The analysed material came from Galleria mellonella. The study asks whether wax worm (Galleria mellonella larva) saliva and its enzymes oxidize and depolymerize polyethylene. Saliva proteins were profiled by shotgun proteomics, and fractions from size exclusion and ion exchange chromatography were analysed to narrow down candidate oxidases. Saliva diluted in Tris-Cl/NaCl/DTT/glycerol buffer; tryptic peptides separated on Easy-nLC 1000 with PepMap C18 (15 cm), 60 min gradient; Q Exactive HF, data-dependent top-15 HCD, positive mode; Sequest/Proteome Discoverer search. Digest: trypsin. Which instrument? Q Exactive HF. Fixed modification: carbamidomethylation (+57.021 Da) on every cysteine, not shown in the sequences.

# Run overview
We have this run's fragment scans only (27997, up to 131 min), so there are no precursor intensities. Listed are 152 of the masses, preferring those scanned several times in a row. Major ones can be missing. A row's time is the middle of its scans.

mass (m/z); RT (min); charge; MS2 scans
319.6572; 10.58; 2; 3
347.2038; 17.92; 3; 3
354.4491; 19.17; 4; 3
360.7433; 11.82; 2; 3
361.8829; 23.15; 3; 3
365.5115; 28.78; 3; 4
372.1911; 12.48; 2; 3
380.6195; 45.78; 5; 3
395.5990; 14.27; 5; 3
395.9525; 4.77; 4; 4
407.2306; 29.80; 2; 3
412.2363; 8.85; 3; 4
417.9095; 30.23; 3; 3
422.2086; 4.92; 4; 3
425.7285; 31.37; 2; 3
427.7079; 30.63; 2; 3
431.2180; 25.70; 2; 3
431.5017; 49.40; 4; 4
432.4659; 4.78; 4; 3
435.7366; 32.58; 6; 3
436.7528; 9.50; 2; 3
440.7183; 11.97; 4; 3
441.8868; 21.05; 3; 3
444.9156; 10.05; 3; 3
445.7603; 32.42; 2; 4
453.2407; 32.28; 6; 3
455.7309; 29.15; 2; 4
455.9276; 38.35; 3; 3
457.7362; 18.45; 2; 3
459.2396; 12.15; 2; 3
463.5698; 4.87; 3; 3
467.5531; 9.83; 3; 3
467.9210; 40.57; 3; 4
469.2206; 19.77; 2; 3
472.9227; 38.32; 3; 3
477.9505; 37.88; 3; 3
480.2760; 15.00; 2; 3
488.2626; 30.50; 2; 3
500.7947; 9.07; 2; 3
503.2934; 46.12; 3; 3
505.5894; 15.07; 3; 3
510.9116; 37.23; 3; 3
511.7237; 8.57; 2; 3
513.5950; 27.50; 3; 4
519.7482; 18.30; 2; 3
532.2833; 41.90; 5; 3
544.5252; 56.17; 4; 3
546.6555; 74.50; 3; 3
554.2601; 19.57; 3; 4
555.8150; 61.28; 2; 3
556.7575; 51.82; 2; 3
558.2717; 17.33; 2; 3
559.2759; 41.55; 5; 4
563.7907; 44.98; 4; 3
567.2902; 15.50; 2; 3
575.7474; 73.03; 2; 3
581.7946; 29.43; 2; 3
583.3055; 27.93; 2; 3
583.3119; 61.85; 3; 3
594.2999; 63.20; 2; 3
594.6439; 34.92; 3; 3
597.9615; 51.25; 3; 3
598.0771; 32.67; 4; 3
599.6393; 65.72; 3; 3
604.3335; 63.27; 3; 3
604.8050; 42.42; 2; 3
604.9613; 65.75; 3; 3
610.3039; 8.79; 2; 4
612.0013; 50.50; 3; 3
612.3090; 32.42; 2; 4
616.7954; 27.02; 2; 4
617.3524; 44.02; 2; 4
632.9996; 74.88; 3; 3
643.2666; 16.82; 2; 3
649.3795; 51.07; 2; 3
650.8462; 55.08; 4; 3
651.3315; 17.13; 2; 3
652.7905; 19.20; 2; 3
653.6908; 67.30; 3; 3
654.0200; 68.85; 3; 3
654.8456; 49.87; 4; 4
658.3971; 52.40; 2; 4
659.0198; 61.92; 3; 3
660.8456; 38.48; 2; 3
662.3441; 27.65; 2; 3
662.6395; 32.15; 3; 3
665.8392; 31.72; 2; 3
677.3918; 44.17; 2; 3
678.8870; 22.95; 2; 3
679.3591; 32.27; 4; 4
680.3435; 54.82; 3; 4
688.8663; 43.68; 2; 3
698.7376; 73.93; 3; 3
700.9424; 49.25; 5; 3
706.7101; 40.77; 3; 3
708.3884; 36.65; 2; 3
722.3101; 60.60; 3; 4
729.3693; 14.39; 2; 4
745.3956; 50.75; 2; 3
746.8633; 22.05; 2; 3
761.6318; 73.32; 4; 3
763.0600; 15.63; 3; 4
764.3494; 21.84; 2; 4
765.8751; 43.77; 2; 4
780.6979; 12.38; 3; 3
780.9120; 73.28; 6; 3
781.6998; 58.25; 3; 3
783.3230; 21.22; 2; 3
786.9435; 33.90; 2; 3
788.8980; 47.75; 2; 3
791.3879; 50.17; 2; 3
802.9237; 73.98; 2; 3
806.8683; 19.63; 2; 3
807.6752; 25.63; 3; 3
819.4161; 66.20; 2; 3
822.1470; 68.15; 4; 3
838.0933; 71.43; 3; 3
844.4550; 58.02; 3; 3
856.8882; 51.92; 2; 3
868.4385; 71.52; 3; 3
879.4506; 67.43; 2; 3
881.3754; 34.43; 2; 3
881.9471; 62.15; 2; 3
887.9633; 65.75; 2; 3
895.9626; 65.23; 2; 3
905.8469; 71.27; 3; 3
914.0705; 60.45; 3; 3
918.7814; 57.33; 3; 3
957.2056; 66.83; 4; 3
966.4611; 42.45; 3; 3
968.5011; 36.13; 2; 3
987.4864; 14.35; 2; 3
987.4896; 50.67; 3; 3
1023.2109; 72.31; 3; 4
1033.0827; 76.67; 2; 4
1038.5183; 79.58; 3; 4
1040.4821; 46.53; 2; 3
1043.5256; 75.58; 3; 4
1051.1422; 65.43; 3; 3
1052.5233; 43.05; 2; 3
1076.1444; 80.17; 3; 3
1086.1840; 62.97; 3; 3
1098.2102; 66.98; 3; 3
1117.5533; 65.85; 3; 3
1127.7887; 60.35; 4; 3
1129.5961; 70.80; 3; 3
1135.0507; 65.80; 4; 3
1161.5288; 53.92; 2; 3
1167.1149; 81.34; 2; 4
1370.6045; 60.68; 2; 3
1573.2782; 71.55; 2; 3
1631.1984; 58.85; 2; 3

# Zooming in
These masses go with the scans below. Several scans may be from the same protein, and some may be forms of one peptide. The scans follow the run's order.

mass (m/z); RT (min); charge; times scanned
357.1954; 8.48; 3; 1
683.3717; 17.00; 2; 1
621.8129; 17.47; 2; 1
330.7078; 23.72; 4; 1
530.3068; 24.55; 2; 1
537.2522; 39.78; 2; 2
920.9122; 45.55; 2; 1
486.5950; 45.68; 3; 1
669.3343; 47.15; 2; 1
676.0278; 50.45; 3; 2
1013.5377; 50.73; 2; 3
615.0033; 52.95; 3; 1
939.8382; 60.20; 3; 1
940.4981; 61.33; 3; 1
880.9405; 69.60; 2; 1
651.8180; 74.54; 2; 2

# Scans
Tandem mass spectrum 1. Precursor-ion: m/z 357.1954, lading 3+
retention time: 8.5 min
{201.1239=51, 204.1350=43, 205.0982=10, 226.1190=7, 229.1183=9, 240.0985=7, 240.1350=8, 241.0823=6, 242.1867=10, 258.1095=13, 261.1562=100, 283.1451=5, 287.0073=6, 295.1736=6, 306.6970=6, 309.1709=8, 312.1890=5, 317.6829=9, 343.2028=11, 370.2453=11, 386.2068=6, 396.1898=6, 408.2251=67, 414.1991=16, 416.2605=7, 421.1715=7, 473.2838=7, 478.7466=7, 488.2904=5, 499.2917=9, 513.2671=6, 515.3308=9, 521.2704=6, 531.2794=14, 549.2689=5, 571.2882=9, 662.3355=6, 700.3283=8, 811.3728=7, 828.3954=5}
Peak labels:
204.14 y2
261.16 y3
408.23 y4
571.29 y5
700.33 y6
828.40 y7
478.75 y8²⁺
242.19 b2
370.25 b3
499.29 b4
205.10 internal FG
240.10 internal QE-H2O
258.11 internal QE
386.21 internal KQE
421.17 internal QEY
549.27 internal KQEY
Match: LKQEYFGGK (confident)

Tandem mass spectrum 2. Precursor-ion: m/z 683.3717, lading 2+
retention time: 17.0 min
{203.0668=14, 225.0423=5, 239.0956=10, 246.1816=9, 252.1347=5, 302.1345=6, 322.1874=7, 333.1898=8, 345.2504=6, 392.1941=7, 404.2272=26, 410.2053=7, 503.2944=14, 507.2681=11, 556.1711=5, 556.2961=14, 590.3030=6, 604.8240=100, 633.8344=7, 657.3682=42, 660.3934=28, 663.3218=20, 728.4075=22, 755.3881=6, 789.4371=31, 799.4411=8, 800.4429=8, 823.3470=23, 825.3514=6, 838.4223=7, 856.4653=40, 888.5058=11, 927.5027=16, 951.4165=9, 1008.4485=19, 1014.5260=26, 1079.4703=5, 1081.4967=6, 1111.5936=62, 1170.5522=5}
Peak labels:
657.37 y7
728.41 y8
799.44 y9
856.47 y10
927.50 y11
1014.53 y12
1111.59 y13
556.30 y13²⁺
604.82 y14²⁺
333.19 b4-H2O
252.13 internal GPP
410.21 internal PPSAG
800.44 y9+i
Match: VGPPSAGAAPAGASVR via the M+1 peak (confident)

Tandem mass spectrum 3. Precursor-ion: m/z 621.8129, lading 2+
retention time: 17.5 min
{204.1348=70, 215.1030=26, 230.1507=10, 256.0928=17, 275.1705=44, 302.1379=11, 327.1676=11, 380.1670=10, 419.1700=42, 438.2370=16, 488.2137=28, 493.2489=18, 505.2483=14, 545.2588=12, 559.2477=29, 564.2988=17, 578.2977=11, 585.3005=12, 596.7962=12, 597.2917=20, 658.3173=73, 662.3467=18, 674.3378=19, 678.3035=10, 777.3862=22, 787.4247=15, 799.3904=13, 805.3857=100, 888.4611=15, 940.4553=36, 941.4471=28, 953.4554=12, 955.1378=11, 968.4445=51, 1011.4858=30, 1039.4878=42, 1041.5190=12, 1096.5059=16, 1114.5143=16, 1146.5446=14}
Peak labels:
204.13 y2
275.17 y3
438.24 y4
585.30 y5
564.30 y10²⁺
488.21 b4
559.25 b5
658.32 b6
805.39 b7
968.44 b8
1039.49 b9
1096.51 b10
777.39 a7
940.46 a8
1011.49 a9
Match: DRTDAVFYAGK (confident)

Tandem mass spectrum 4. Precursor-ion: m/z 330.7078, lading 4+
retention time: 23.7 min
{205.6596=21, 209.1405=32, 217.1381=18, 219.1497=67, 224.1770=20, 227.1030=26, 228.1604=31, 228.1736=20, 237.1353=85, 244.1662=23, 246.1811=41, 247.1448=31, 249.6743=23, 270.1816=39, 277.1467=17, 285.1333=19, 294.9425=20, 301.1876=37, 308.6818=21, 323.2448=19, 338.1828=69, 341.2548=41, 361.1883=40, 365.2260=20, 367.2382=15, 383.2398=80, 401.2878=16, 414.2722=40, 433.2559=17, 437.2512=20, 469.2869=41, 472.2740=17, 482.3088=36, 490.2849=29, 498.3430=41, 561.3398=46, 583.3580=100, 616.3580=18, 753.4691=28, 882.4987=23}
Peak labels:
246.18 y2
383.24 y3
482.31 y4
583.36 y5
753.47 y7
882.50 y8
490.28 y9²⁺
228.17 b2
341.25 b3
469.29 b9²⁺
323.24 b3-H2O
338.18 internal TVH
437.25 internal TVHV
Match: VKIPEGLTVHVK (confident)

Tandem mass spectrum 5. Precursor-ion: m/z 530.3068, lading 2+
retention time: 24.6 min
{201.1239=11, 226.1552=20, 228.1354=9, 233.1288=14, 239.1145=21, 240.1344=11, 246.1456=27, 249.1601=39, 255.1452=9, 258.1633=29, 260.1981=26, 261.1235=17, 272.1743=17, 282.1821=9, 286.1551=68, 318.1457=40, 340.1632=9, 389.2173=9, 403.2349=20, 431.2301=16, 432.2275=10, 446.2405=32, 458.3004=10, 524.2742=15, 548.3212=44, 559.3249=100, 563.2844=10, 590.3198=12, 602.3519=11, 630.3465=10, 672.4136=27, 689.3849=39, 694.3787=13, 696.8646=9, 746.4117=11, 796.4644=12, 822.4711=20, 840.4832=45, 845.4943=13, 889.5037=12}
Peak labels:
458.30 y4
602.35 y6
689.38 y7
889.50 y9
240.13 b3-H2O
Match: GISISGSPITK (probable)

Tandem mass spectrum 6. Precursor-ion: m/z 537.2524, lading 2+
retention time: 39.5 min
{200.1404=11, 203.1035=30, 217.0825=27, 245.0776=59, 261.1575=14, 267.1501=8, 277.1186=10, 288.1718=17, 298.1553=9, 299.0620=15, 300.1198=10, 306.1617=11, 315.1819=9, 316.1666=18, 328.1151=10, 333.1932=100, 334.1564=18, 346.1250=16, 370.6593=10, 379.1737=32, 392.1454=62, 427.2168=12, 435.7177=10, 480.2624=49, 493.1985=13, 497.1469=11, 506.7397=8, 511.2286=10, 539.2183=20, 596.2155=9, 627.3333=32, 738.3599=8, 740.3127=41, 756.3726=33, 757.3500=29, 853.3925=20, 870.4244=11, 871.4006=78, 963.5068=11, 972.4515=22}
Peak labels:
333.19 y2
480.26 y3
627.33 y4
756.37 y5
871.40 y6
972.45 y7
203.10 b2
315.18 y2-H2O
316.17 y2-NH3
738.36 y5-H2O
853.39 y6-H2O
300.12 b3-H2O
217.08 internal TD
245.08 internal DE
277.12 internal EF
306.16 internal FW-CO
328.12 internal TDE-H2O
334.16 internal FW
346.13 internal TDE
392.15 internal DEF
493.20 internal TDEF
539.22 internal DEFF
Match: TTDEFFWK (confident)

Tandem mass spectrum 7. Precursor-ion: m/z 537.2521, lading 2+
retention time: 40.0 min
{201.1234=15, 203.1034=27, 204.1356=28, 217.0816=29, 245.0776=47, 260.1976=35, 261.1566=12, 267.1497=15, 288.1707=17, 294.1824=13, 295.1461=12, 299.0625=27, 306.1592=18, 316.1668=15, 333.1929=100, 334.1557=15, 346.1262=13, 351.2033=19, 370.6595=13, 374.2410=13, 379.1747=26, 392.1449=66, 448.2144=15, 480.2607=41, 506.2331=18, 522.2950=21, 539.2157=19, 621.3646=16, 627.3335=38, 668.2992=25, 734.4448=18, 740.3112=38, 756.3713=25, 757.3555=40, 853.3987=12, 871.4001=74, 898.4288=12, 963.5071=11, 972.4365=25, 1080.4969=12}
The same precursor as scan 6. Recurring here: scan 6's b2, y2, y3, y4, y5, y6 and y7.
Peak labels:
333.19 y2
480.26 y3
627.33 y4
756.37 y5
871.40 y6
972.44 y7
203.10 b2
316.17 y2-NH3
853.40 y6-H2O
346.13 internal TDE
392.14 internal DEF
539.22 internal DEFF
Match: TTDEFFWK (confident)

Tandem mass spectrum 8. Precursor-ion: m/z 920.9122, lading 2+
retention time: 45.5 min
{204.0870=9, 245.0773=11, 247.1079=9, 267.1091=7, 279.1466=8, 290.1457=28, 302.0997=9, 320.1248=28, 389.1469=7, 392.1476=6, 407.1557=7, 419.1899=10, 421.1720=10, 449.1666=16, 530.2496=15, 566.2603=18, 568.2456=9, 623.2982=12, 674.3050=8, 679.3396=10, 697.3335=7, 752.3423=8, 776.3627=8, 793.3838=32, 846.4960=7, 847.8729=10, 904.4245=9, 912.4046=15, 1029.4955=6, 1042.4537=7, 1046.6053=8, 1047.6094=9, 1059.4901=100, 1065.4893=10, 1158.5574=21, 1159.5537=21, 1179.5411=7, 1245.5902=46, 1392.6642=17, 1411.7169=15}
Peak labels:
290.15 y2
419.19 y3
566.26 y4
679.34 y5
793.38 y6
1059.49 y8
530.25 y8²⁺
1158.56 y9
1245.59 y10
623.30 y10²⁺
1392.66 y11
320.12 b3
449.17 b4
776.36 y6-NH3
904.42 y7-H2O
1042.45 y8-NH3
752.34 y12-H2O²⁺
421.17 a4
912.40 precursor-NH3²⁺
245.08 internal DE
267.11 internal HE
302.10 internal GDE
392.15 internal DEF
1159.55 y9+i
Match: FGDEFSVHENLFEDR (confident)

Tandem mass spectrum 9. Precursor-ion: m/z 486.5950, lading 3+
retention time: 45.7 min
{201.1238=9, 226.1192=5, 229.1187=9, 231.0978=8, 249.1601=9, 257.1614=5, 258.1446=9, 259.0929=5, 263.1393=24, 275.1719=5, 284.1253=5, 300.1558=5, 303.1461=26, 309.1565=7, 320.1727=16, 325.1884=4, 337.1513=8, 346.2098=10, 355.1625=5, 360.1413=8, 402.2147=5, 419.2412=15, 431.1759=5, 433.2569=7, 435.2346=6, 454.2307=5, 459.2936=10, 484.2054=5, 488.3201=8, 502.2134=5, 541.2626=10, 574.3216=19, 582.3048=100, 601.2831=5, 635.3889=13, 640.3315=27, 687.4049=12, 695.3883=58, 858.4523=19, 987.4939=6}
Peak labels:
275.17 y2
346.21 y3
459.29 y4
574.32 y5
687.40 y6
640.33 b6
257.16 y2-H2O
258.14 y2-NH3
Match: VPLSQDMLDLAQK (confident)

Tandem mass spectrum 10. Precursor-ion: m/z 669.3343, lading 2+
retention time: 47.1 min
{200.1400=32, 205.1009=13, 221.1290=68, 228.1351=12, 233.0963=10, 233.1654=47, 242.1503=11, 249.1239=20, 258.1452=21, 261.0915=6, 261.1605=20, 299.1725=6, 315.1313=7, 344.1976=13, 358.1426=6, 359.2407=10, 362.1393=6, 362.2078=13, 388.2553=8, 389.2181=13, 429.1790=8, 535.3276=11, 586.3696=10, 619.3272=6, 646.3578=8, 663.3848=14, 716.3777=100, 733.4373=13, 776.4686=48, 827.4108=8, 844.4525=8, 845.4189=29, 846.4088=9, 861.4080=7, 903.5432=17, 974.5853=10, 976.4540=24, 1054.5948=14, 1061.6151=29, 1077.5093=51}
Peak labels:
359.24 y3
619.33 y5
716.38 y6
845.42 y7
976.45 y8
1077.51 y9
261.16 b2
362.21 b3
827.41 y7-H2O
344.20 b3-H2O
233.17 a2
205.10 internal TM-CO
233.10 internal TM
261.09 internal ME
358.14 internal MEP
362.14 internal TME
429.18 internal PMEA
Match: FLTMEPMEAIR (confident)

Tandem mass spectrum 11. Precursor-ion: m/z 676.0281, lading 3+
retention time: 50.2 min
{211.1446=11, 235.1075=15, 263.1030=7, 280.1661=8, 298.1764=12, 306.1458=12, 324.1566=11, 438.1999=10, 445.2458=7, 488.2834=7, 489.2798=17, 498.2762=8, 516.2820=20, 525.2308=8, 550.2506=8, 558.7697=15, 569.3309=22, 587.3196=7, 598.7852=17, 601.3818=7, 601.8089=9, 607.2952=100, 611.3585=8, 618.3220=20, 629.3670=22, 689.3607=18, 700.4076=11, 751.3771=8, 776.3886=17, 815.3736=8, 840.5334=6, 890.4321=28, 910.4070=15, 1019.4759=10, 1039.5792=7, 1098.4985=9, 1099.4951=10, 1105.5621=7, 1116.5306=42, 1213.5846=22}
Peak labels:
489.28 y4
618.32 y5
689.36 y6
776.39 y7
890.43 y8
1019.48 y9
1116.53 y10
558.77 y10²⁺
1213.58 y11
607.30 y11²⁺
629.37 b6
700.41 b7
1099.50 y10-NH3
550.25 y10-NH3²⁺
598.79 y11-NH3²⁺
611.36 b6-H2O
211.14 internal PI
235.11 internal SF
280.17 internal PIS-H2O
298.18 internal PIS
306.15 internal SFA
324.16 internal PPE
438.20 internal PPEN
445.25 internal PISF
516.28 internal PISFA
525.23 internal PPENS
Match: IAPISFALPPENSAETVNR (confident)

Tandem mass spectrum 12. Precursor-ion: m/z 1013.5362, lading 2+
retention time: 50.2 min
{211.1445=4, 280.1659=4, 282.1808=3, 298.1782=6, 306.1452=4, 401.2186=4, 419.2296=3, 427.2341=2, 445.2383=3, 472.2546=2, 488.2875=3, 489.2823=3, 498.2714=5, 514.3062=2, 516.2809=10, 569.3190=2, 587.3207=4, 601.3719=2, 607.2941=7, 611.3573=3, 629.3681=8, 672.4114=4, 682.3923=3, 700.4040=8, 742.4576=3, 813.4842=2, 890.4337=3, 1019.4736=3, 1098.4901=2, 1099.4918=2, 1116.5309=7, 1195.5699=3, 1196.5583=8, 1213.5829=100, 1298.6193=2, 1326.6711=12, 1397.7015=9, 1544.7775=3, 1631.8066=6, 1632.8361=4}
Same neutral mass as scan 11, in a different charge state and at about the same time. The peaks in common include that scan's b6, b7, y4, y8, y9, y10, y11 and y11²⁺.
Peak labels:
489.28 y4
890.43 y8
1019.47 y9
1116.53 y10
1213.58 y11
607.29 y11²⁺
1326.67 y12
1397.70 y13
1544.78 y14
1631.81 y15
282.18 b3
629.37 b6
700.40 b7
813.48 b8
472.25 y4-NH3
1099.49 y10-NH3
1195.57 y11-H2O
1196.56 y11-NH3
611.36 b6-H2O
682.39 b7-H2O
601.37 a6
672.41 a7
211.14 internal PI
280.17 internal PIS-H2O
298.18 internal PIS
306.15 internal SFA
419.23 internal ISFA
516.28 internal PISFA
Match: IAPISFALPPENSAETVNR (confident)

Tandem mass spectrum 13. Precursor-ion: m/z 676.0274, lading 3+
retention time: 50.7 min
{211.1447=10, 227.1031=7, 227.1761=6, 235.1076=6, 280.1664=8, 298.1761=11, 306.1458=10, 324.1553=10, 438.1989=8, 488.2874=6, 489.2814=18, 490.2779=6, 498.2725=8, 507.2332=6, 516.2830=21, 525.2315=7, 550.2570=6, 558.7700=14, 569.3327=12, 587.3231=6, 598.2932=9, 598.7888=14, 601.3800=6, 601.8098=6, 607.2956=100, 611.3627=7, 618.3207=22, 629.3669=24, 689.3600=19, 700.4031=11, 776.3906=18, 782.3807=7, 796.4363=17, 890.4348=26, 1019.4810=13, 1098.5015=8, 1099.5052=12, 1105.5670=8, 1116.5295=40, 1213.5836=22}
Same precursor as scan 11. Shared peaks include scan 11's y6, y7, y8, y9, y10, y10²⁺, y11 and y11²⁺.
Peak labels:
489.28 y4
618.32 y5
689.36 y6
776.39 y7
890.43 y8
1019.48 y9
1116.53 y10
558.77 y10²⁺
1213.58 y11
607.30 y11²⁺
629.37 b6
700.40 b7
1099.51 y10-NH3
550.26 y10-NH3²⁺
598.29 y11-H2O²⁺
611.36 b6-H2O
211.14 internal PI
227.10 internal PE
235.11 internal SF
280.17 internal PIS-H2O
298.18 internal PIS
306.15 internal SFA
324.16 internal PPE
438.20 internal PPEN
516.28 internal PISFA
525.23 internal PPENS
Match: IAPISFALPPENSAETVNR (confident)

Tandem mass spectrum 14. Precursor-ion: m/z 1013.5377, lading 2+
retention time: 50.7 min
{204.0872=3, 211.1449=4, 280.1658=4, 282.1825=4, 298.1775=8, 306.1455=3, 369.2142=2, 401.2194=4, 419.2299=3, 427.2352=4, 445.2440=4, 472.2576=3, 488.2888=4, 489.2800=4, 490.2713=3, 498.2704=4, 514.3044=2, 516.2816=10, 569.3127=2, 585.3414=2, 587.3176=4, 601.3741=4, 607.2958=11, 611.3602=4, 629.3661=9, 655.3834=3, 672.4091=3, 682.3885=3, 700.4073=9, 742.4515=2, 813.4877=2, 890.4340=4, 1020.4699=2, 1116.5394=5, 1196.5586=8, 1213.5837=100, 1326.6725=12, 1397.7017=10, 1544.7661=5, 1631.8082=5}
Same neutral mass as scan 13, at another charge and at about the same time. Recurring here: scan 13's b6, b7, y4, y8, y10, y11 and y11²⁺.
Peak labels:
489.28 y4
890.43 y8
1116.54 y10
1213.58 y11
607.30 y11²⁺
1326.67 y12
1397.70 y13
1544.77 y14
1631.81 y15
282.18 b3
629.37 b6
700.41 b7
813.49 b8
472.26 y4-NH3
1196.56 y11-NH3
611.36 b6-H2O
682.39 b7-H2O
601.37 a6
672.41 a7
211.14 internal PI
280.17 internal PIS-H2O
298.18 internal PIS
306.15 internal SFA
369.21 internal APIS
419.23 internal ISFA
445.24 internal PISF
516.28 internal PISFA
Match: IAPISFALPPENSAETVNR (confident)

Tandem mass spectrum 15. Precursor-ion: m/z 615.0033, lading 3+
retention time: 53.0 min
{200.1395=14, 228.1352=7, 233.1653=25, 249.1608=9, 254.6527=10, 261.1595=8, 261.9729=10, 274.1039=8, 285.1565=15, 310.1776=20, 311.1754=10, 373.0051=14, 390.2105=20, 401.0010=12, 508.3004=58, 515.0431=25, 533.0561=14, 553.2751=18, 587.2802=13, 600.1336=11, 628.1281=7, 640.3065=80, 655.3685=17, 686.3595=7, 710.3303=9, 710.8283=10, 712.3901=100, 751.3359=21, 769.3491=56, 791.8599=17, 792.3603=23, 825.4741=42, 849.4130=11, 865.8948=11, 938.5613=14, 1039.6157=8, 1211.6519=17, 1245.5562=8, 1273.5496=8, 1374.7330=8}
Peak labels:
508.30 y4
254.65 y4²⁺
655.37 y5
712.39 y6
825.47 y7
938.56 y8
1039.62 y9
1211.65 y11
1374.73 y12
274.10 internal GDT
285.16 internal LGN
Match: ALGNLYGDTLIGFPVHR (confident)

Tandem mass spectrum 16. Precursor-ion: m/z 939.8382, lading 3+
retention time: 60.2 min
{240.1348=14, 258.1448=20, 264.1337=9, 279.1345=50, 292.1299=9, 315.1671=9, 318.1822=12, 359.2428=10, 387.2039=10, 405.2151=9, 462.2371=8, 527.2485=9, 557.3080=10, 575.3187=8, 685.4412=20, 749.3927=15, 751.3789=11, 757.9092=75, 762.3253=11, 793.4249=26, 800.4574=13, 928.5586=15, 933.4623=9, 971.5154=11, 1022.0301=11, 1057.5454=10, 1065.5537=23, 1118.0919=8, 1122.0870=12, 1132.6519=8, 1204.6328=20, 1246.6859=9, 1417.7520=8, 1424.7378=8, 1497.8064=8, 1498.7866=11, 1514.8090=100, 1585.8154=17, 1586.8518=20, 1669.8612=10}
Peak labels:
359.24 y3
685.44 y6
800.46 y7
928.56 y8
1132.65 y10
1246.69 y11
1417.75 y13
1514.81 y14
757.91 y14²⁺
1585.82 y15
793.42 y15²⁺
971.52 y19²⁺
1022.03 y20²⁺
1065.55 y21²⁺
1122.09 y22²⁺
258.14 b3
575.32 b6
1497.81 y14-NH3
749.39 y14-NH3²⁺
240.13 b3-H2O
557.31 b6-H2O
315.17 internal GSLG
318.18 internal LGF
405.22 internal SLGF
Match: IGSLGFLSTGDALAPGNNGFKDQVVALR (confident)

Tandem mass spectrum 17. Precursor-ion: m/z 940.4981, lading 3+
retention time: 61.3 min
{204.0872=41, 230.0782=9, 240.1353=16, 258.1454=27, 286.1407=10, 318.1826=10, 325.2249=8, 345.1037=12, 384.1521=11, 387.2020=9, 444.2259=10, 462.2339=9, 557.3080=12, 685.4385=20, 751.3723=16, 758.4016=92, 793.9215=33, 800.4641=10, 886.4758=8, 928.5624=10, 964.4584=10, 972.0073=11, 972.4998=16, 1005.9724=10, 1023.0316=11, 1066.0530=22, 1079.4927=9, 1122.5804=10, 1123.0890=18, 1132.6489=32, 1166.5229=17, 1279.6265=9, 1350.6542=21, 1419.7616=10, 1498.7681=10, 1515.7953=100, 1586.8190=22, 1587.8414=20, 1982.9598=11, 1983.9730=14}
Peak labels:
685.44 y6
800.46 y7
928.56 y8
1132.65 y10
1515.80 y14
758.40 y14²⁺
1586.82 y15
793.92 y15²⁺
972.01 y19²⁺
1066.05 y21²⁺
1122.58 y22²⁺
258.15 b3
1498.77 y14-NH3
240.14 b3-H2O
557.31 b6-H2O
230.08 internal NN[Deamidated]
318.18 internal LGF
384.15 internal PGNN[Deamidated]
1123.09 y22²⁺+i
Match: IGSLGFLSTGDALAPGNN[Deamidated]GFKDQVVALR via the M+1 peak (likely) or IGSLGFLSTGDALAPGN[Deamidated]NGFKDQVVALR via the M+1 peak (unlikely)

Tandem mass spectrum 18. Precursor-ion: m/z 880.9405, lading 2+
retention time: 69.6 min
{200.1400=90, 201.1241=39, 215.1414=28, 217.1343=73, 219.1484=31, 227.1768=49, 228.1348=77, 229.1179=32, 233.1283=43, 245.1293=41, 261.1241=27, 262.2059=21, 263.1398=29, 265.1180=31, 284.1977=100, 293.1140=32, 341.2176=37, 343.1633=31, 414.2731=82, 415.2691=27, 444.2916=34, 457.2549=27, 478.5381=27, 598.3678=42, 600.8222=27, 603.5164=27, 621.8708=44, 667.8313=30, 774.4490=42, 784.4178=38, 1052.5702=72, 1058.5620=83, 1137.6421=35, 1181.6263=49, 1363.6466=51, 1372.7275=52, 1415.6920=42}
Peak labels: none made
Match: no confident match

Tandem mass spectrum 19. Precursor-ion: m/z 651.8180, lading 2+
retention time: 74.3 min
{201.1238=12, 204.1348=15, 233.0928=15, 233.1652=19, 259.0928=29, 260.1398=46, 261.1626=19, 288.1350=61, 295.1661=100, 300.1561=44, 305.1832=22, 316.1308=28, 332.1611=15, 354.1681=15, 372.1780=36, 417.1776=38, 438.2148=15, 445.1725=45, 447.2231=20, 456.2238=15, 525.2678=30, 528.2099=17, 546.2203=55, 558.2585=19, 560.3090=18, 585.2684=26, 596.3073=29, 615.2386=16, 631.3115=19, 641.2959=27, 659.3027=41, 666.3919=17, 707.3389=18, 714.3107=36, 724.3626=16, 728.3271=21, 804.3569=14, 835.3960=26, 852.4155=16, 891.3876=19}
Peak labels:
295.17 y2
288.14 b2
417.18 b3
546.22 b4
659.30 b5
528.21 b4-H2O
641.30 b5-H2O
804.36 b6-H2O
891.39 b7-H2O
260.14 a2
631.31 a5
354.17 internal EEL-H2O
372.18 internal EEL
445.17 internal WEE
558.26 internal WEEL
Match: TWEELYSVLY (confident)
Probably mixed in: DALFLIQDAIQQAGYTGK [z=3] - y2 204.13, b3 300.16, y3 305.18, b4 447.22, y5 525.27, b5 560.31, y6 596.31, y7 724.36

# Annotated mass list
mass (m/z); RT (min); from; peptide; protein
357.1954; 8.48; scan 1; LKQEYFGGK; Carboxylic ester hydrolase (A0A6J1W7L5)
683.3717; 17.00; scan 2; VGPPSAGAAPAGASVR via the M+1 peak; Ras-related protein Rab-1A (A0ABM3MYU6)
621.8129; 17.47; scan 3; DRTDAVFYAGK; RpL35a
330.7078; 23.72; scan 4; VKIPEGLTVHVK; RpL9
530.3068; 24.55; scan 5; GISISGSPITK; Carboxylic ester hydrolase (A0A6J1W7L5)
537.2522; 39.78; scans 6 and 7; TTDEFFWK; Carboxylic ester hydrolase (A0A6J1W7L5)
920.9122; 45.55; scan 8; FGDEFSVHENLFEDR; Carboxylic ester hydrolase (A0A6J1W7L5)
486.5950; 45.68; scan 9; VPLSQDMLDLAQK; Carboxylic ester hydrolase (A0A6J1W7L5)
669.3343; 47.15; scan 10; FLTMEPMEAIR; Carboxylic ester hydrolase (A0A6J1W7L5)
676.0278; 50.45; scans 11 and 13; IAPISFALPPENSAETVNR; Carboxylic ester hydrolase (A0A6J1W7L5)
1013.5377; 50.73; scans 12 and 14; IAPISFALPPENSAETVNR; Carboxylic ester hydrolase (A0A6J1W7L5)
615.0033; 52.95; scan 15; ALGNLYGDTLIGFPVHR; Carboxylic ester hydrolase (A0A6J1W7L5)
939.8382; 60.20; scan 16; IGSLGFLSTGDALAPGNNGFKDQVVALR; Carboxylic ester hydrolase (A0A6J1W7L5)
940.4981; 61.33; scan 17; IGSLGFLSTGDALAPGNN[Deamidated]GFKDQVVALR via the M+1 peak (uncertain); Carboxylic ester hydrolase (A0A6J1W7L5)
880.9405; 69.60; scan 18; unknown; -
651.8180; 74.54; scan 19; TWEELYSVLY; Carboxylic ester hydrolase (A0A6J1W7L5)

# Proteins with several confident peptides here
- Scans 1, 5, 6, 7, 8, 9, 10, 11, 12, 13, 14, 15, 16, 17 and 19: 10 peptides of Carboxylic ester hydrolase (LOC113509366, A0A6J1W7L5). These scans cover residues 194-221, 265-288, 346-356, 370-377, 398-425, 436-452, 564-578 and 581-590 of its 590 residues.